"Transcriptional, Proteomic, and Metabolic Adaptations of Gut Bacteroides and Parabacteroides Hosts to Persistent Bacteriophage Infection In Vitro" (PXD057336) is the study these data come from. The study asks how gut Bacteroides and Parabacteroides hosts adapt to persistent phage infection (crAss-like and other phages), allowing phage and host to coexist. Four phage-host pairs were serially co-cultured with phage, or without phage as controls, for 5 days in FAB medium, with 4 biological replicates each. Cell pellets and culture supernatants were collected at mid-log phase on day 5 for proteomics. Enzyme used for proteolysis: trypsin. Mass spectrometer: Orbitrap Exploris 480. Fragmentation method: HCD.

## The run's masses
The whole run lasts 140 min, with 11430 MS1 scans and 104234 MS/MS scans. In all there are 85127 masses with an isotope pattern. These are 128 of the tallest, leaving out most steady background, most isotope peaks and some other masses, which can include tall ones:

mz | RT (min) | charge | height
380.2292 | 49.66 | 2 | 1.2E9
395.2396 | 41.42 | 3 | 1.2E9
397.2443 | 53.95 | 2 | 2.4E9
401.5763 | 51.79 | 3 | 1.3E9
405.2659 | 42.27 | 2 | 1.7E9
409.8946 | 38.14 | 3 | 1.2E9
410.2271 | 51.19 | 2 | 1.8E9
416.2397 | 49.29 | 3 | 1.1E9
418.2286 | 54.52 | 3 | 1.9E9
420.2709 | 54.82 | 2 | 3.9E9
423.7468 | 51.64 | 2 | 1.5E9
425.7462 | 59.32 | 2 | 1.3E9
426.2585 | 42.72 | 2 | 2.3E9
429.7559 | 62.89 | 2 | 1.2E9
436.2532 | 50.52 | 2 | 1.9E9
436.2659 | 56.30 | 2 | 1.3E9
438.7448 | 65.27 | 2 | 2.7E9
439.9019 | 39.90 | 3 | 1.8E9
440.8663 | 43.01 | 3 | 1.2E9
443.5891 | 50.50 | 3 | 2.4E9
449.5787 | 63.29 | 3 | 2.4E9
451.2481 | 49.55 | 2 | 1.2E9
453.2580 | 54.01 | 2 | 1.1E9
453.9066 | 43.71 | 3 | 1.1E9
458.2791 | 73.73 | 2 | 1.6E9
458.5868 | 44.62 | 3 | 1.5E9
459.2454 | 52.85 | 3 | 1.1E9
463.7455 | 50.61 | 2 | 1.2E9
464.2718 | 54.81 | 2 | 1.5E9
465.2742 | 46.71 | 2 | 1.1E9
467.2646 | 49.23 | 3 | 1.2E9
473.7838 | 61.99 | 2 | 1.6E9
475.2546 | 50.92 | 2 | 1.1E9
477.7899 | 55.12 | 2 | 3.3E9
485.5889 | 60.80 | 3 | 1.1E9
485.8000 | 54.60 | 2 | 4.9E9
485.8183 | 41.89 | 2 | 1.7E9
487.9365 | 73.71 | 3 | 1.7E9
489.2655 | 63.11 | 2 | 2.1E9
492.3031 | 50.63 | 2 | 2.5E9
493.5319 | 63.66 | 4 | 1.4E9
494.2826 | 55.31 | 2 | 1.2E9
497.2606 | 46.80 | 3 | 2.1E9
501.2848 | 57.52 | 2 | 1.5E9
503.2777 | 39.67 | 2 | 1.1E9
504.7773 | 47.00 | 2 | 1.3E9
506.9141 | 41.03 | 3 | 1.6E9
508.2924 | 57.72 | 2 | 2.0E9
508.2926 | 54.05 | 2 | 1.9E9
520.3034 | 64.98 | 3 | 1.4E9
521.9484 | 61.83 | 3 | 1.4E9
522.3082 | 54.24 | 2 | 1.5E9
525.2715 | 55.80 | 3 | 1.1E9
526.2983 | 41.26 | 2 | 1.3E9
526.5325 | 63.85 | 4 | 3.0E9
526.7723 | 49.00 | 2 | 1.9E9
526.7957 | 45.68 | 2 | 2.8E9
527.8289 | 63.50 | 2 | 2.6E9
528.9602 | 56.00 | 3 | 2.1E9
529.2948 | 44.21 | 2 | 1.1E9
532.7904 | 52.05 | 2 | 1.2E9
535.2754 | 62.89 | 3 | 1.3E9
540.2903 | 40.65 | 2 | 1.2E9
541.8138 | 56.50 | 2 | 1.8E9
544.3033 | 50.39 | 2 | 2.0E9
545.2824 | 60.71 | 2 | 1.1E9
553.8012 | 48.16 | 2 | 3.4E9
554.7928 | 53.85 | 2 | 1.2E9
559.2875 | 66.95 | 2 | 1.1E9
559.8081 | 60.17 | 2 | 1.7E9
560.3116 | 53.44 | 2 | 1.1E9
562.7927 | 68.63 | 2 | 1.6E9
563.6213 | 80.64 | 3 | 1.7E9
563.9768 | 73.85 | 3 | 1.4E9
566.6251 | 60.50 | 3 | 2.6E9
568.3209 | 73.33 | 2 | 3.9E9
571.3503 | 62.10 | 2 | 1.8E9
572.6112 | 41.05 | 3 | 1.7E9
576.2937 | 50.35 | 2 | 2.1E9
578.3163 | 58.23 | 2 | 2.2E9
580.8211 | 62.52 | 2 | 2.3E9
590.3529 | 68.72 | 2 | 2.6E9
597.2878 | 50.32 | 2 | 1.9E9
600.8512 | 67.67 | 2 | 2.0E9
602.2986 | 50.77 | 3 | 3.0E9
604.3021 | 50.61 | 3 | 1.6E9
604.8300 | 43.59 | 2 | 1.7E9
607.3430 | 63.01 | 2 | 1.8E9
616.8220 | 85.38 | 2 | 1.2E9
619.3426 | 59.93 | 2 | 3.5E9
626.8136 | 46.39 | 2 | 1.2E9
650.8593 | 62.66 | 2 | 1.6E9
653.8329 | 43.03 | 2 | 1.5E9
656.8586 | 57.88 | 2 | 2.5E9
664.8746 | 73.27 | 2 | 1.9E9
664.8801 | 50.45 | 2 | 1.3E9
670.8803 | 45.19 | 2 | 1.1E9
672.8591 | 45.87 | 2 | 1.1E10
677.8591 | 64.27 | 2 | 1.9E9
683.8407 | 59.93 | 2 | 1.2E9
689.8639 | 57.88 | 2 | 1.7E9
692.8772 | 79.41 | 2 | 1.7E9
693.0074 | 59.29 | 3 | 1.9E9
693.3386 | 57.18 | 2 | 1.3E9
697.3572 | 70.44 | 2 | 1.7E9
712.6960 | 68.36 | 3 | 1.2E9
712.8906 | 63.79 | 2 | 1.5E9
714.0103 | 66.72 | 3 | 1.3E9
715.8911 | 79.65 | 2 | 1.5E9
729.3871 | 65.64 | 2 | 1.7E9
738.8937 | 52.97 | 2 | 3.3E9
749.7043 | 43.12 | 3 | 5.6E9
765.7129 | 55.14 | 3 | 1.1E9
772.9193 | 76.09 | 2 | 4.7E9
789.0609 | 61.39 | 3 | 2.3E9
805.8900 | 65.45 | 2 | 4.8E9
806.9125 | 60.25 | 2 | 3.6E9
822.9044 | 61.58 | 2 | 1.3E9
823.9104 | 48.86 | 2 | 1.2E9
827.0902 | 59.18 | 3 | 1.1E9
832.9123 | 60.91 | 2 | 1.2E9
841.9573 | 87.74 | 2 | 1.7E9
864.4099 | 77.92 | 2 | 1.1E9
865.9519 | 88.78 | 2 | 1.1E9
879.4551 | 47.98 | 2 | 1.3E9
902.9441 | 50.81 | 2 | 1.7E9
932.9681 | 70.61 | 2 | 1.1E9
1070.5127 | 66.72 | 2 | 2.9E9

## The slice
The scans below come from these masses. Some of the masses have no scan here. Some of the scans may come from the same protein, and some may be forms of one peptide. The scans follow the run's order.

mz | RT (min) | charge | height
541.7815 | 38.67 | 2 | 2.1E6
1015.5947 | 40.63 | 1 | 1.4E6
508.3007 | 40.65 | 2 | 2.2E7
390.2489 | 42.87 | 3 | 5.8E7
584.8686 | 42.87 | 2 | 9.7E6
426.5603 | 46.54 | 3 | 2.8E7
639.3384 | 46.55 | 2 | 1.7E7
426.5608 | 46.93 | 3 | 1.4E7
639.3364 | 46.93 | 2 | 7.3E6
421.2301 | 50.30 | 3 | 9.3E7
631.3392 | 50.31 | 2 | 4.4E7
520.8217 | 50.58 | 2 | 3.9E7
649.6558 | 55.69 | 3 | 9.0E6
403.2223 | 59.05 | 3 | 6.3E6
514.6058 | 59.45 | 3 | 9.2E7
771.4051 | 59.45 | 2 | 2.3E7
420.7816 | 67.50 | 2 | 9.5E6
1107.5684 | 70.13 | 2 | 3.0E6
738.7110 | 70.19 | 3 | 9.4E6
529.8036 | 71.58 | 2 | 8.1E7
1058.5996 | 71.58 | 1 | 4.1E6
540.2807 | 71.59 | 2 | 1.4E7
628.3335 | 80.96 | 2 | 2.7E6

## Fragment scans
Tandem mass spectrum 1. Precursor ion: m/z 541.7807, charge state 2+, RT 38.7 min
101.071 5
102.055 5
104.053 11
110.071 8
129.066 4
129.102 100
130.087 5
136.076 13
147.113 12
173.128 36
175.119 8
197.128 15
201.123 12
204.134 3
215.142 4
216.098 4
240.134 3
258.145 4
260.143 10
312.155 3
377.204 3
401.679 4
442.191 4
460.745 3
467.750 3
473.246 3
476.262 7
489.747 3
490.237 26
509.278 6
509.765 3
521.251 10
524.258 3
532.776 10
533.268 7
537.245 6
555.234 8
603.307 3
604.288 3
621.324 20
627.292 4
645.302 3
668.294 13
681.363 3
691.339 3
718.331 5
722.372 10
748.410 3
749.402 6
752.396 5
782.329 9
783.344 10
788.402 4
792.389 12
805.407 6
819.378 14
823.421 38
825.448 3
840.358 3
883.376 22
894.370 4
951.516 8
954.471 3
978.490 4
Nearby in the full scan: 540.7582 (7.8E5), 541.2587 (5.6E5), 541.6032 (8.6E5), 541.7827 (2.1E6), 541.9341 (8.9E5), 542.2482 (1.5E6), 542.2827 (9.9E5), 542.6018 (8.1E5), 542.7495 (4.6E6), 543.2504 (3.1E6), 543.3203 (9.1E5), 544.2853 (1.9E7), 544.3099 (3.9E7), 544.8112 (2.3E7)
Fragment assignments: y1 147.113; y3 377.204; y5 621.324; y6 722.372; y7 823.421; y8 951.516; y8^2 476.262; b2 260.143; y1-18 129.102; y1-17 130.087; y2-18 258.145; y7-18 805.407; y8-17^2 467.750; parent-18^2 532.776; parent-17^2 533.268; Imm-E 102.055; Imm-M 104.053
Possible sequences:
- MKTTPFTEK [almost certain]
Source protein: Aminomethyltransferase (gcvT, A0A412PGZ2, Bacteroides intestinalis)

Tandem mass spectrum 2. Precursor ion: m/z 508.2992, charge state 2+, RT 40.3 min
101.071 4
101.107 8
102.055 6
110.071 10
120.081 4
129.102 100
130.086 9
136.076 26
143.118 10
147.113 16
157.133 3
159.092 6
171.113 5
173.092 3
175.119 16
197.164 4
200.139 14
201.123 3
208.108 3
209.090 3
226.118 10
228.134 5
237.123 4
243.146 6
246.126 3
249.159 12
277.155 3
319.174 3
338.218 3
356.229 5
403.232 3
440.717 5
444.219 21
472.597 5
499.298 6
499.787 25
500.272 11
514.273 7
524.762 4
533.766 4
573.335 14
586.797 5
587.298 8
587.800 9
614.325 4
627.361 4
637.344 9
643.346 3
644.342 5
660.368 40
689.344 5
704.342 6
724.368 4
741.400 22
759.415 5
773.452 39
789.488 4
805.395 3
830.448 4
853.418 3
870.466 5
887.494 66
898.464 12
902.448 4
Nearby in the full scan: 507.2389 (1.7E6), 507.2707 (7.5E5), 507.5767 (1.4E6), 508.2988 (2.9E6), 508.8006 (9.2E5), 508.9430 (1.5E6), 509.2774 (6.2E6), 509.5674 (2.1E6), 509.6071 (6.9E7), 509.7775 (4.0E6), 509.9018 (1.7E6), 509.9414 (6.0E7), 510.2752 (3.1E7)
Fragment assignments: y1 175.119; y3 403.232; y5 573.335; y6 660.368; y7 773.452; y8 887.494; b2 243.146; b3 356.229; y6-17 643.346; y8-17 870.466; b2-17 226.118; b3-18 338.218; a1 101.107; parent-18^2 499.298; parent-17^2 499.787; Imm-E 102.055
Possible sequences:
- KNLSGLVER [almost certain]
Source protein: SusC/RagA family TonB-linked outer membrane protein (DWW10_14990, A0A412Y3J4, Bacteroides intestinalis)

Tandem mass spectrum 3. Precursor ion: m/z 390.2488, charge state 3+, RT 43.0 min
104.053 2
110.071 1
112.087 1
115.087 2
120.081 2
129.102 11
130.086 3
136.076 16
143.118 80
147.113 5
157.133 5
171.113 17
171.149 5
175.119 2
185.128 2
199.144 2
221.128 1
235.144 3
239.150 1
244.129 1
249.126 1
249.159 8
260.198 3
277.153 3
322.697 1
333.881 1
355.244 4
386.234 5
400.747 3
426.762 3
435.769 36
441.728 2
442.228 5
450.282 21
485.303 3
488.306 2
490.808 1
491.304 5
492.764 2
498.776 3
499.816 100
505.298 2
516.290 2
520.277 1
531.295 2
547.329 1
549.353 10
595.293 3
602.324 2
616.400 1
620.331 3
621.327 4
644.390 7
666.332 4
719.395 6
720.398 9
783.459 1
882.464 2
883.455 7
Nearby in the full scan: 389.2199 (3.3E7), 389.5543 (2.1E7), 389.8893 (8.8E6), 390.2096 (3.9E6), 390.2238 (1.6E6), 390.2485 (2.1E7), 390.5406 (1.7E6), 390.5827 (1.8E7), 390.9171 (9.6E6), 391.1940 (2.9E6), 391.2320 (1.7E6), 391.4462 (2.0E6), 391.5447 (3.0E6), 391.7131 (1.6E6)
Fragment assignments: y1 147.113; y3 450.282; y4 547.329; y5 644.390; y5^2 322.697; y6^2 400.747; y8^2 499.816; y9^2 549.353; b2 171.113; y1-18 129.102; y1-17 130.086; y6-17 783.459; y8-17^2 491.304; a2 143.118; internal-VV-28 171.149; internal-VV 199.144; internal-VVR 355.244; Imm-R-17 112.087; Imm-F 120.081
Possible sequences:
- AVVVRPPFRK [almost certain]
Source protein: Aminomethyltransferase (gcvT, A0A412PGZ2, Bacteroides intestinalis)

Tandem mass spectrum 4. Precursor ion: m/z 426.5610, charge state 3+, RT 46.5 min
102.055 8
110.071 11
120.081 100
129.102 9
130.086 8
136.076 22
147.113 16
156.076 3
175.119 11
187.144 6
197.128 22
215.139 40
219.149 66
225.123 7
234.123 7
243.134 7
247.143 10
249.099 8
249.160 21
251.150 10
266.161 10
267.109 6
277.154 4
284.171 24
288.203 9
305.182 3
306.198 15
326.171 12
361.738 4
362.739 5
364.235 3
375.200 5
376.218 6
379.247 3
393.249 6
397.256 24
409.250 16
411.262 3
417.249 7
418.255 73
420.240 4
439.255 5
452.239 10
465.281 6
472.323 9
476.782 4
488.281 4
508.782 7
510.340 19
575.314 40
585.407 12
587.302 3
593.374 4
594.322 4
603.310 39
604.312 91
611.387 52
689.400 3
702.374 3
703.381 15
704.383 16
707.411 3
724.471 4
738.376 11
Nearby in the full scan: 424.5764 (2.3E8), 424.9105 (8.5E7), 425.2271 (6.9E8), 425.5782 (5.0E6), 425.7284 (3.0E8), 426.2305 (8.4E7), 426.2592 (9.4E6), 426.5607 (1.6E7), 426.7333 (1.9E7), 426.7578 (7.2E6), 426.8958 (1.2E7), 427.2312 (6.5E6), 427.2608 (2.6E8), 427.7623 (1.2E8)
Fragment assignments: y1 147.113; y7^2 452.239; y8^2 508.782; b3 375.200; y1-18 129.102; y1-17 130.086; y7-64^2 420.240; y8-64^2 476.782; a2 234.123; Imm-E 102.055; Imm-F 120.081
Possible sequences:
- NFINRPM[Oxidation]LEK [highly likely]
Source protein: Aminomethyltransferase (gcvT, A0A412PGZ2, Bacteroides intestinalis)

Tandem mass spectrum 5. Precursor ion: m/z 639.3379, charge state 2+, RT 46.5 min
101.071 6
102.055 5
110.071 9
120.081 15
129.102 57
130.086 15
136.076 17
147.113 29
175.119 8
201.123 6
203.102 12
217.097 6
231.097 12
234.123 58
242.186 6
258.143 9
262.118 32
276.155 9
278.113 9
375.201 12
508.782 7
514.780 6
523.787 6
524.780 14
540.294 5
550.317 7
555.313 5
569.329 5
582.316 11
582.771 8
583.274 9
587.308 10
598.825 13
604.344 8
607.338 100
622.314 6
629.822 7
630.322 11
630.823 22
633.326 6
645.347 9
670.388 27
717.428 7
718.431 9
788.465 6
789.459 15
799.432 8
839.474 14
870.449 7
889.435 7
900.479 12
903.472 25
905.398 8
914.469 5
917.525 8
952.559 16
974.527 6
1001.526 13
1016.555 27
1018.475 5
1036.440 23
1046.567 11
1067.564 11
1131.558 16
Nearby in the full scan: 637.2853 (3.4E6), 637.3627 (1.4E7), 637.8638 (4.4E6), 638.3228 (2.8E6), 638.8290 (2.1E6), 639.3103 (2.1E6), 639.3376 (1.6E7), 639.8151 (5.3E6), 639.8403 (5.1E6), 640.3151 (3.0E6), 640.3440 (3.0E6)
Same neutral mass as scan 4, at another charge and at about the same time. The peaks in common include scan 4's b3, y1 and y8^2.
Fragment assignments: y1 147.113; y2 276.155; y5 633.326; y7 903.472; y8 1016.555; y8^2 508.782; y9^2 582.316; b2 262.118; b3 375.201; b5 645.347; b7 889.435; b9 1131.558; y1-18 129.102; y1-17 130.086; y2-18 258.143; y5-64 569.329; y7-64 839.474; y8-64 952.559; y9-64^2 550.317; b9-64 1067.564; a2 234.123; parent-64^2 607.338; parent-17^2 630.823; Imm-E 102.055; Imm-F 120.081
Possible sequences:
- NFINRPM[Oxidation]LEK [almost certain]
Source protein: Aminomethyltransferase (gcvT, A0A412PGZ2, Bacteroides intestinalis)
Likely also present: YNTTEPVVEAR, charge 2, m/z 639.82; its peaks: y1 175.119; b2 278.113; y6 670.388; y7 799.432; y8 900.479; y9 1001.526

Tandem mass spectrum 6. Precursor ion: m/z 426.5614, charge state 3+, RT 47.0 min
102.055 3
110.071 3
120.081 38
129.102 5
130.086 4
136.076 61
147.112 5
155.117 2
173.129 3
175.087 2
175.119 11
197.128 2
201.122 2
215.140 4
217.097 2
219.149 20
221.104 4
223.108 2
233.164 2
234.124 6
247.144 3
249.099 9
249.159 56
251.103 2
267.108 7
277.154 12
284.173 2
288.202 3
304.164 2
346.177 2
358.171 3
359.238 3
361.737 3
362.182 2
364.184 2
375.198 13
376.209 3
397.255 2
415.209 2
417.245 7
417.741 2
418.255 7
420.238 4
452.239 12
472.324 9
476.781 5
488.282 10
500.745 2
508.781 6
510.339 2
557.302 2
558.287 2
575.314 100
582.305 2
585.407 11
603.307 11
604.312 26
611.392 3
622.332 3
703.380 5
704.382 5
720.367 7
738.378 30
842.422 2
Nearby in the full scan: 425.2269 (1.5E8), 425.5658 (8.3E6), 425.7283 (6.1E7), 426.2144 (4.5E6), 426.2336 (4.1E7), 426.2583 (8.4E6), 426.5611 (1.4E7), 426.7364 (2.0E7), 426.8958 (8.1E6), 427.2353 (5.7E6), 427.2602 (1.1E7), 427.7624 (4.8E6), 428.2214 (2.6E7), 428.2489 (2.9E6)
The same neutral mass as scan 5, in a different charge state and at about the same time. Shared peaks include scan 5's b3, y1, y8^2 and y9^2.
Fragment assignments: y1 147.112; y7^2 452.239; y8^2 508.781; y9^2 582.305; b3 375.198; y1-18 129.102; y1-17 130.086; y7-64^2 420.238; y8-64^2 476.781; b3-17 358.171; a2 234.124; Imm-E 102.055; Imm-F 120.081
Possible sequences:
- NFINRPM[Oxidation]LEK [highly likely]
Source protein: Aminomethyltransferase (gcvT, A0A412PGZ2, Bacteroides intestinalis)

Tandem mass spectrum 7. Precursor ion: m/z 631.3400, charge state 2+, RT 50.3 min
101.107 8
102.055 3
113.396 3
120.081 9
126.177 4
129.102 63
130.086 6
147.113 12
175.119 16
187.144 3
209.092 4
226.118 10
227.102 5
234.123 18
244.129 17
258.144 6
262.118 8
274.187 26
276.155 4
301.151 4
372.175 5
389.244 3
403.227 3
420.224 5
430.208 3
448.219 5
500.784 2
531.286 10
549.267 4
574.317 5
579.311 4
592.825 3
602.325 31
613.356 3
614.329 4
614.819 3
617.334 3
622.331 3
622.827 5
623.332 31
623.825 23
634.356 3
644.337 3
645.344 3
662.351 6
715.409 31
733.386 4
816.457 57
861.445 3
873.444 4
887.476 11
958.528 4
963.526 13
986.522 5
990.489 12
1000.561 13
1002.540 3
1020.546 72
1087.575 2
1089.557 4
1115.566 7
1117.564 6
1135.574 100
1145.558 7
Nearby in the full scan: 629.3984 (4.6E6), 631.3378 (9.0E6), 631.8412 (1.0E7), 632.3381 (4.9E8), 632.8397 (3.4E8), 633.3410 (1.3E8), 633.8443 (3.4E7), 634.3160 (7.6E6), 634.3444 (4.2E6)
Against scan 5, the neutral mass is about 16.00 Da lighter. The peaks in common include scan 5's b2, b5, y1 and y2. Shifted by that mass: that scan's b7 to 873.444, b9 to 1115.566, y5 to 617.334, y7 to 887.476, y8 to 1000.561.
Fragment assignments: y1 147.113; y2 276.155; y5 617.334; y7 887.476; y8 1000.561; y8^2 500.784; y9^2 574.317; b2 262.118; b5 645.344; b7 873.444; b8 986.522; b9 1115.566; y1-18 129.102; y1-17 130.086; y2-18 258.144; a2 234.123; a8 958.528; a9 1087.575; parent-18^2 622.331; parent-17^2 622.827; Imm-K 101.107; Imm-E 102.055; Imm-F 120.081
Possible sequences:
- NFINRPMLEK [almost certain]
Source protein: Aminomethyltransferase (gcvT, A0A412PGZ2, Bacteroides intestinalis)
Likely also present: KDGFTLAQEVR, charge 2, m/z 632.34; its peaks: y1 175.119; b2 244.129; y2 274.187; b3 301.151; y3 403.227; b4 448.219; y4 531.286; b5 549.267; y5 602.325; b6 662.351; y6 715.409; b7 733.386; y7 816.457; b8 861.445; y8 963.526; b9 990.489; y9 1020.546; b10 1089.557; y10 1135.574

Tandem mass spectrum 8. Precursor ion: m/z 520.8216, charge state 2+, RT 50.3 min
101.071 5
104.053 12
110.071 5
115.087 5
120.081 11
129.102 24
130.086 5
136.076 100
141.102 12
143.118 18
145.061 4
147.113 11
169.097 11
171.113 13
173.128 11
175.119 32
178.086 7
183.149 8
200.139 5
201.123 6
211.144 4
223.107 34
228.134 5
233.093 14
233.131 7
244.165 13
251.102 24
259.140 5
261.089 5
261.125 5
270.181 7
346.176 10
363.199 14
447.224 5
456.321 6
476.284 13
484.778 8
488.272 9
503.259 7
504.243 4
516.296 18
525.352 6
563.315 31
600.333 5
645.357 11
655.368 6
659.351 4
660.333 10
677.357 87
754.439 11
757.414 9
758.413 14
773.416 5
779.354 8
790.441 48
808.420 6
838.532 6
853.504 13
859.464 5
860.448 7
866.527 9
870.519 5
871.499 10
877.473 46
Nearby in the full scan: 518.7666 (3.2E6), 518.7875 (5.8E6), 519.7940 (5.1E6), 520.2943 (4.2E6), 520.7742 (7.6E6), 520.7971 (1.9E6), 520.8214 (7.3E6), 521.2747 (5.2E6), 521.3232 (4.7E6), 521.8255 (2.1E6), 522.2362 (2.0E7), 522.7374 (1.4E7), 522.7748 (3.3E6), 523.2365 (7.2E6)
Fragment assignments: y1 175.119; y4 516.296; y7 870.519; b2 171.113; b3 270.181; b5 525.352; b8 866.527; y5-17 655.368; y6-17 754.439; y7-17 853.504; a2 143.118; a8 838.532; Imm-F 120.081
Possible sequences:
- AVVVRPPFR [highly likely]
Source protein: Aminomethyltransferase (gcvT, A0A412PGZ2, Bacteroides intestinalis)
Likely also present: YSINSLSTR, charge 2, m/z 520.77; its peaks: b2 251.102; y3 363.199; y4 476.284; y5 563.315; y6 677.357; y7 790.441; y8 877.473

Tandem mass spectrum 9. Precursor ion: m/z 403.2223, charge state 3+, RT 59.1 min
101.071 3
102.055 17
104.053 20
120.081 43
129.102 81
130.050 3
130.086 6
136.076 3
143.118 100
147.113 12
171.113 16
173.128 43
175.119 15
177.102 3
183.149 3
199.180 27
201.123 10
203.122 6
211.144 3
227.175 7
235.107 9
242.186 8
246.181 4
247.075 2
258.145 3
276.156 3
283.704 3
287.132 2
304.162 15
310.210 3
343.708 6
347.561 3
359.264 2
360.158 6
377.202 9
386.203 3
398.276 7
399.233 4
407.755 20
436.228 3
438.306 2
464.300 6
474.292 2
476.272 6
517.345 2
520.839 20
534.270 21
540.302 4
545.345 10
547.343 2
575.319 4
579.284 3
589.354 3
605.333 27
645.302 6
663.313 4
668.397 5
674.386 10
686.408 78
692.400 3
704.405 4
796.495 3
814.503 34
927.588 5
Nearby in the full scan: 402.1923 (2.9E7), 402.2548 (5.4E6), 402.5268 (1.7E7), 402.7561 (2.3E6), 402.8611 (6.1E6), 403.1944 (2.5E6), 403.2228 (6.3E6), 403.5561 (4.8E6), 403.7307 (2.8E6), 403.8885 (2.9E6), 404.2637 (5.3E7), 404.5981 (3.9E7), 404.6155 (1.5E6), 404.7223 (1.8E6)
Fragment assignments: y1 175.119; y2 304.162; y4 534.270; y5 663.313; b2 242.186; b4 398.276; b5 545.345; b6 674.386; y2-17 287.132; y3-17 386.203; y5-18 645.302; a5 517.345; internal-EMV 360.158; Imm-E 102.055; Imm-M 104.053; Imm-F 120.081
Possible sequences:
- KLVGFEMVER [highly likely]
Source protein: Aminomethyltransferase (gcvT, A0A412PGZ2, Bacteroides intestinalis)

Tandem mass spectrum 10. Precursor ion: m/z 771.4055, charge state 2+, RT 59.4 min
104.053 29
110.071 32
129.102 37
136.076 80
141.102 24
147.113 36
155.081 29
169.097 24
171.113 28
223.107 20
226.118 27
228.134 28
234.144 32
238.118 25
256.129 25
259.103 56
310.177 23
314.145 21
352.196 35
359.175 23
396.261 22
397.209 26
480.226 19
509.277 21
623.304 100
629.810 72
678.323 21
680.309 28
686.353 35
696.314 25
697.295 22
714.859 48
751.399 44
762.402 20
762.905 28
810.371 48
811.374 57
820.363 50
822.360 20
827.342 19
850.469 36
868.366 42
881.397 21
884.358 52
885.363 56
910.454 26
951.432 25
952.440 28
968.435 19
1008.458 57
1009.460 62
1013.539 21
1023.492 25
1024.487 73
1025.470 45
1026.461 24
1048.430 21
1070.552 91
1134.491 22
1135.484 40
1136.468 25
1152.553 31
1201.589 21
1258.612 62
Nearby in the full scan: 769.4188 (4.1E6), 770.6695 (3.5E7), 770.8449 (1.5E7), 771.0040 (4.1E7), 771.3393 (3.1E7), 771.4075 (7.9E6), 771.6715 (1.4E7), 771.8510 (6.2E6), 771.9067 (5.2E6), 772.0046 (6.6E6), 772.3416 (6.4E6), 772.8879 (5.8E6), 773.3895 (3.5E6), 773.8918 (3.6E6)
Fragment assignments: y1 147.113; y2 234.144; y3 397.209; y5 623.304; y6 751.399; y7 850.469; y8 1013.539; y9 1070.552; y10 1201.589; y11 1258.612; y11^2 629.810; y12^2 686.353; y13^2 714.859; b2 171.113; y1-18 129.102; parent-18^2 762.402; internal-GIG 228.134; internal-GIGM 359.175; Imm-M 104.053; Imm-Y 136.076; parent-18^2+i 762.905
Possible sequences:
- IGIGMGYVKPEYSK [almost certain]
Source protein: Aminomethyltransferase (gcvT, A0A412PGZ2, Bacteroides intestinalis)
Likely also present: TLHPDNMAAGPASYGM[Oxidation]TDTMGR, charge 3, m/z 770.67; its peaks: b3 352.196; b6 678.323; y7 827.342; y8 884.358; b9 951.432; b10 1008.458

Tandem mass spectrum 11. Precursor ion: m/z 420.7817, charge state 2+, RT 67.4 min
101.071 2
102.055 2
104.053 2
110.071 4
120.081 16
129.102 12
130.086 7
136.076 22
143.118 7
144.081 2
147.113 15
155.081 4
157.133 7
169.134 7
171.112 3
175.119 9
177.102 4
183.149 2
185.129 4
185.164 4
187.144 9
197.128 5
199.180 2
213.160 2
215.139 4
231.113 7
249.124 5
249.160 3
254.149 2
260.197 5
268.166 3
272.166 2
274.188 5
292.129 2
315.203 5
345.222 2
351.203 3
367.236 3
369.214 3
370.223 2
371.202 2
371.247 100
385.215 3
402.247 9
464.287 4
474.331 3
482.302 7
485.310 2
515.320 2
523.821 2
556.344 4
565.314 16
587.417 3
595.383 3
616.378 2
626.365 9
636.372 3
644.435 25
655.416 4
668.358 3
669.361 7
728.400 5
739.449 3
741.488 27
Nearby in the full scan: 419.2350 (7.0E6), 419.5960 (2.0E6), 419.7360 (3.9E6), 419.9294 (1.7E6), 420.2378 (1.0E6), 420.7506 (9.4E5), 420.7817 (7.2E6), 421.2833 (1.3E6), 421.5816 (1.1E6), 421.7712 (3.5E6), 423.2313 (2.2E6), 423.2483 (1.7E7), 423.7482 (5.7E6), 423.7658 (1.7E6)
Fragment assignments: y1 147.113; y2 260.197; y4 474.331; y5 587.417; y6 644.435; y7 741.488; y7^2 371.247; b2 197.128; b3 254.149; b4 367.236; y1-18 129.102; y1-17 130.086; a2 169.134; internal-GL-28 143.118; internal-PG 155.081; internal-GL 171.112; internal-LT-28 187.144; internal-LT 215.139; internal-PGL 268.166; internal-PGLT 369.214; internal-PGLTI 482.302; internal-PGLTIL 595.383
Possible sequences:
- VPGLTILK [almost certain]
Source protein: SusC/RagA family TonB-linked outer membrane protein (DWW10_14990, A0A412Y3J4, Bacteroides intestinalis)

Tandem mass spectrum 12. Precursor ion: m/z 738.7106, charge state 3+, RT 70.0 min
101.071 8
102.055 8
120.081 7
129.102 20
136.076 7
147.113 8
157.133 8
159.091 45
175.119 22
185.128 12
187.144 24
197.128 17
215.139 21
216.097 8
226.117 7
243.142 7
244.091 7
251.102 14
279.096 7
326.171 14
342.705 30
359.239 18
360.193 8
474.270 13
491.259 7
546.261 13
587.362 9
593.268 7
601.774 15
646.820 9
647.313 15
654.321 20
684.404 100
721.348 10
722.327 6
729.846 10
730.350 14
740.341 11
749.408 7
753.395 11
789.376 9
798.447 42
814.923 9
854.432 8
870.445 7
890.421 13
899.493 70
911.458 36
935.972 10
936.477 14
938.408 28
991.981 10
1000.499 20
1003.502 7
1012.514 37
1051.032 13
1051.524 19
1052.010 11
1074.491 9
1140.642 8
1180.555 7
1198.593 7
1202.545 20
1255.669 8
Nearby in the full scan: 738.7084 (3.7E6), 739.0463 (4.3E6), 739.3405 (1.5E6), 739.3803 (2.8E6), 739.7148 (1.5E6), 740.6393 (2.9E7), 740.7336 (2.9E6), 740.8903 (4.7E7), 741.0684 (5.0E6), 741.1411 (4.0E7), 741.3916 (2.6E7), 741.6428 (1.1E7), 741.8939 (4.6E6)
Fragment assignments: y1 175.119; y3 359.239; y4 474.270; y5 587.362; y6 684.404; y6^2 342.705; y7 798.447; y8 899.493; y10 1140.642; y11 1255.669; y13^2 749.408; y14^2 814.923; y16^2 935.972; y17^2 1000.499; y18^2 1051.032; b2 215.139; b9 1074.491; b10 1202.545; b10^2 601.774; y15-17^2 870.445; y17-17^2 991.981; b2-18 197.128; b3-18 326.171; b10-17^2 593.268; a2 187.144; internal-AI-28 157.133; internal-AI 185.128; internal-TN 216.097; internal-EN 244.091; Imm-Q 101.071; Imm-E 102.055; y16^2+i 936.477; y18^2+i 1051.524
Possible sequences:
- ITENQMNKDQITNPLDAIR [almost certain]
Source protein: SusC/RagA family TonB-linked outer membrane protein (DWW10_14990, A0A412Y3J4, Bacteroides intestinalis)
Likely also present: DYWTGTVYTTNR, charge 2, m/z 738.84; its peaks: b2 279.096; y4 491.259; y5 654.321; y6 753.395; y7 854.432; y8 911.458; y10 1198.593

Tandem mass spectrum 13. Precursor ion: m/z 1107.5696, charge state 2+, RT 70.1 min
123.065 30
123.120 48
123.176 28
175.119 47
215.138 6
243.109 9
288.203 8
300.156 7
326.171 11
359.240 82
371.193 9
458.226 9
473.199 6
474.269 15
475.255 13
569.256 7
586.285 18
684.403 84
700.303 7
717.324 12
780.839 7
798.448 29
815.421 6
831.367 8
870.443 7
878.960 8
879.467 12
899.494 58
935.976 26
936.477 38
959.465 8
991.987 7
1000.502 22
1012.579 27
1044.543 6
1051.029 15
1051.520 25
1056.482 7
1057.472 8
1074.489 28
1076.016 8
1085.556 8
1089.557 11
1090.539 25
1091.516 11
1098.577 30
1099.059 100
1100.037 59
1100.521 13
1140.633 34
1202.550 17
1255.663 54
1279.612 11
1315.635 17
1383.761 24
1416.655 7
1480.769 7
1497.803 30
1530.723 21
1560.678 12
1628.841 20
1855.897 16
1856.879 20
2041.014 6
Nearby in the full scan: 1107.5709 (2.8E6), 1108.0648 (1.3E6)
Same neutral mass as scan 12, in a different charge state and at about the same time. The peaks in common include that scan's y6, y7, y8, y10, y11, y16^2, y17^2 and y18^2.
Fragment assignments: y1 175.119; y2 288.203; y3 359.240; y4 474.269; y6 684.403; y7 798.448; y8 899.494; y9 1012.579; y10 1140.633; y11 1255.663; y12 1383.761; y13 1497.803; y14 1628.841; y15^2 878.960; y16^2 935.976; y17^2 1000.502; y18^2 1051.029; b2 215.138; b4 458.226; b5 586.285; b6 717.324; b7 831.367; b8 959.465; b9 1074.489; b10 1202.550; b11 1315.635; b13 1530.723; b16 1855.897; y13-17 1480.769; y15-17^2 870.443; y17-17^2 991.987; b3-18 326.171; b5-17 569.256; b6-17 700.303; b9-18 1056.482; b9-17 1057.472; parent-17^2 1099.059; internal-NQ 243.109; internal-LDA 300.156; internal-TENQ 473.199; y15^2+i 879.467; y16^2+i 936.477
Possible sequences:
- ITENQMNKDQITNPLDAIR [highly likely]
Source protein: SusC/RagA family TonB-linked outer membrane protein (DWW10_14990, A0A412Y3J4, Bacteroides intestinalis)

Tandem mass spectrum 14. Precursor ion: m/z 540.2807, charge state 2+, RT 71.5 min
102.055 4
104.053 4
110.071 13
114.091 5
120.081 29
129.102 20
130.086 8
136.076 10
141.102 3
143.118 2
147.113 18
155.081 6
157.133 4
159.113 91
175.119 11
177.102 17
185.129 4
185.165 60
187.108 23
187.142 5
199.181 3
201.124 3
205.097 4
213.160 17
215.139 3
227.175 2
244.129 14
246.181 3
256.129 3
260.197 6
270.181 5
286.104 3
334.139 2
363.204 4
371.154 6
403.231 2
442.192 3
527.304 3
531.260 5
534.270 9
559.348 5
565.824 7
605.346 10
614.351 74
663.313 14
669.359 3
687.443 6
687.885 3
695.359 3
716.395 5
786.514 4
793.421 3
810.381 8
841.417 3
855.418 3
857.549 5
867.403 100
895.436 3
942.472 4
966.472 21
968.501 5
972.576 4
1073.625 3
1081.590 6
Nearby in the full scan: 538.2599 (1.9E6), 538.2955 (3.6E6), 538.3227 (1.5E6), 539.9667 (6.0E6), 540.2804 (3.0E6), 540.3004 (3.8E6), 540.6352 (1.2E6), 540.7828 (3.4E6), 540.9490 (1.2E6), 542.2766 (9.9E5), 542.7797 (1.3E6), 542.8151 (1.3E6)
Compared with scan 9, this peptide measures about 128.10 Da lighter. The peaks in common include scan 9's y1, y4 and y5. Shifted by that mass: that scan's b4 to 270.181 (b3 here).
Fragment assignments: y1 175.119; y3 403.231; y4 534.270; y5 663.313; y6 810.381; y7 867.403; y8 966.472; b2 213.160; b3 270.181; a2 185.165; internal-GFE 334.139; Imm-E 102.055; Imm-M 104.053; Imm-F 120.081
Possible sequences:
- LVGFEMVER [highly likely]
- LVGFEMIDR [less likely]
More than one sequence is compatible with the scan.
Source protein: Aminomethyltransferase (gcvT, A0A412PGZ2, Bacteroides intestinalis)
Likely also present: SVGFPGTDAVKGELLK, charge 3, m/z 539.97; its peaks: y1 147.113; b2 187.108; b3 244.129; y2 260.197; y5 559.348; y6 687.443; y7 786.514; y8 857.549; y9 972.576; y10 1073.625

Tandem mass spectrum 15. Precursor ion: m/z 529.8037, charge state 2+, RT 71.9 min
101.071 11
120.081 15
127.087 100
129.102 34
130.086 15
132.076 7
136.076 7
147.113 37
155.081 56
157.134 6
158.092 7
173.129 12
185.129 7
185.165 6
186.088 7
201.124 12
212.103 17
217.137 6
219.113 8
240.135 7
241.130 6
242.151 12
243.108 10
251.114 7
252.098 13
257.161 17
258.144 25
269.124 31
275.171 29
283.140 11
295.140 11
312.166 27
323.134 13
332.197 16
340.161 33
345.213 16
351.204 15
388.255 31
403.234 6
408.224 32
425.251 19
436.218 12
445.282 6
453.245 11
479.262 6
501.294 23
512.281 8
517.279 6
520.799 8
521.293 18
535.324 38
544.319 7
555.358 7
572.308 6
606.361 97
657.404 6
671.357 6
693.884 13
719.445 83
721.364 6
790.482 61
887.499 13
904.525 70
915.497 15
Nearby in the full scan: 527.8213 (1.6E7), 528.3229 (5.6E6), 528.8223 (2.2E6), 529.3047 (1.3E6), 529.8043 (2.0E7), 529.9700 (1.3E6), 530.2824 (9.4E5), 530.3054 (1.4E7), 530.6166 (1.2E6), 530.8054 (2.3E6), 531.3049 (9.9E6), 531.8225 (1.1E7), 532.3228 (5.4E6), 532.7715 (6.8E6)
Fragment assignments: y1 147.113; y2 275.171; y3 388.255; y4 535.324; y5 606.361; y6 719.445; y7 790.482; y8 904.525; y9^2 501.294; b2 155.081; b3 269.124; b4 340.161; b5 453.245; b7 671.357; y1-18 129.102; y1-17 130.086; y2-18 257.161; y2-17 258.144; y8-17 887.499; b3-18 251.114; b3-17 252.098; b4-17 323.134; b5-17 436.218; a2 127.087; a3 241.130; a4 312.166; a5 425.251; parent-18^2 520.799; parent-17^2 521.293; internal-AL-28 157.134; internal-NA-28 158.092; internal-AL 185.129; internal-NA 186.088; internal-PN 212.103; internal-AF 219.113; internal-LQ 242.151; internal-PNA 283.140; internal-LAF 332.197; internal-ALAF 403.234; internal-LAFL 445.282; Imm-Q 101.071; Imm-F 120.081
Possible sequences:
- GPNALAFLQK [almost certain]
Source protein: Aminomethyltransferase (gcvT, A0A412PGZ2, Bacteroides intestinalis)

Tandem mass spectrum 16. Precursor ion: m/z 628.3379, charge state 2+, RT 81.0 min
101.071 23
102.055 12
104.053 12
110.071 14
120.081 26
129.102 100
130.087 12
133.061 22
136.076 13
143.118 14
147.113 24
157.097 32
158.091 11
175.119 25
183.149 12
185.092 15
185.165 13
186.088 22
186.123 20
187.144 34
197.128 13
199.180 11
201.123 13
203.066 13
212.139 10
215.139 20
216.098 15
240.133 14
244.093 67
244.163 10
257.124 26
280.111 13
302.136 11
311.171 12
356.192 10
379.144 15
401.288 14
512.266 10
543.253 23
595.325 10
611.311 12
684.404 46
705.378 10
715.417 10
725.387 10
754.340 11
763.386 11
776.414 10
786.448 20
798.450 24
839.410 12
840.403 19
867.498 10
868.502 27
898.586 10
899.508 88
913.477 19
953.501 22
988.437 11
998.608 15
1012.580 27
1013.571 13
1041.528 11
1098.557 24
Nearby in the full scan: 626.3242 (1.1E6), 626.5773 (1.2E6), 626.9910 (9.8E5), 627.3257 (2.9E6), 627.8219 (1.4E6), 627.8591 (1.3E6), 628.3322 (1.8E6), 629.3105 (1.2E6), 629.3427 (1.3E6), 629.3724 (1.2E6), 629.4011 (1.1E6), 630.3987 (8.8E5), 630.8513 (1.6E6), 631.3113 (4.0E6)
Against scan 12, the neutral mass is about 958.45 Da lighter. Shared peaks include scan 12's y1, y6 and y7. Moved by the same mass: that scan's b10 to 244.093 (b2 here).
Fragment assignments: y1 175.119; y6 684.404; y7 798.450; y9 1012.580; b2 244.093; y1-17 158.091; a2 216.098; Imm-Q 101.071
Possible sequences:
- DQITNPLDAIR [highly likely]
Source protein: SusC/RagA family TonB-linked outer membrane protein (DWW10_14990, A0A412Y3J4, Bacteroides intestinalis)

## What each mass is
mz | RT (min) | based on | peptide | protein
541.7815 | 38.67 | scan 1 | MKTTPFTEK | gcvT
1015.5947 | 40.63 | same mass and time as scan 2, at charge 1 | KNLSGLVER | SusC/RagA family TonB-linked outer membrane protein (A0A412Y3J4)
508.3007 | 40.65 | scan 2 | KNLSGLVER | SusC/RagA family TonB-linked outer membrane protein (A0A412Y3J4)
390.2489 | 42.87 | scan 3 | AVVVRPPFRK | gcvT
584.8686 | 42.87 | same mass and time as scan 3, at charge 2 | AVVVRPPFRK | gcvT
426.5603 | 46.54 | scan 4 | NFINRPM[Oxidation]LEK | gcvT
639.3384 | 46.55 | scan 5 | NFINRPM[Oxidation]LEK | gcvT
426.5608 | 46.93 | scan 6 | NFINRPM[Oxidation]LEK | gcvT
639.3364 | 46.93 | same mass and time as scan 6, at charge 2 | NFINRPM[Oxidation]LEK | gcvT
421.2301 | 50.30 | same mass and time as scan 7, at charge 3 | NFINRPMLEK | gcvT
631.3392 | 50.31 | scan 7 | NFINRPMLEK | gcvT
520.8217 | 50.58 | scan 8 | AVVVRPPFR | gcvT
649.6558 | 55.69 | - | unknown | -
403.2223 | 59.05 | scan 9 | KLVGFEMVER | gcvT
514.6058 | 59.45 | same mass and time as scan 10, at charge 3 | IGIGMGYVKPEYSK | gcvT
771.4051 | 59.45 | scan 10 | IGIGMGYVKPEYSK | gcvT
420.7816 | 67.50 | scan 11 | VPGLTILK | SusC/RagA family TonB-linked outer membrane protein (A0A412Y3J4)
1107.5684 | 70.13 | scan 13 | ITENQMNKDQITNPLDAIR | SusC/RagA family TonB-linked outer membrane protein (A0A412Y3J4)
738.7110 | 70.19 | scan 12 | ITENQMNKDQITNPLDAIR | SusC/RagA family TonB-linked outer membrane protein (A0A412Y3J4)
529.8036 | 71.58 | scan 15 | GPNALAFLQK | gcvT
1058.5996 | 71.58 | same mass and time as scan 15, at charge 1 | GPNALAFLQK | gcvT
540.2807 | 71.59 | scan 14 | LVGFEMVER | gcvT
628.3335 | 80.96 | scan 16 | DQITNPLDAIR | SusC/RagA family TonB-linked outer membrane protein (A0A412Y3J4)

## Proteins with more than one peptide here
- Scans 1, 3, 4, 5, 6, 7, 8, 9, 10, 14 and 15: 8 peptides of Aminomethyltransferase (gcvT, A0A412PGZ2, Bacteroides intestinalis). These scans cover residues 1-9, 58-67, 265-274, 283-292, 323-336 and 352-361 of its 361 residues.
- Scans 2, 11, 12, 13 and 16: 4 peptides of SusC/RagA family TonB-linked outer membrane protein (DWW10_14990, A0A412Y3J4, Bacteroides intestinalis). These scans cover residues 46-73 and 76-83 of its 910 residues.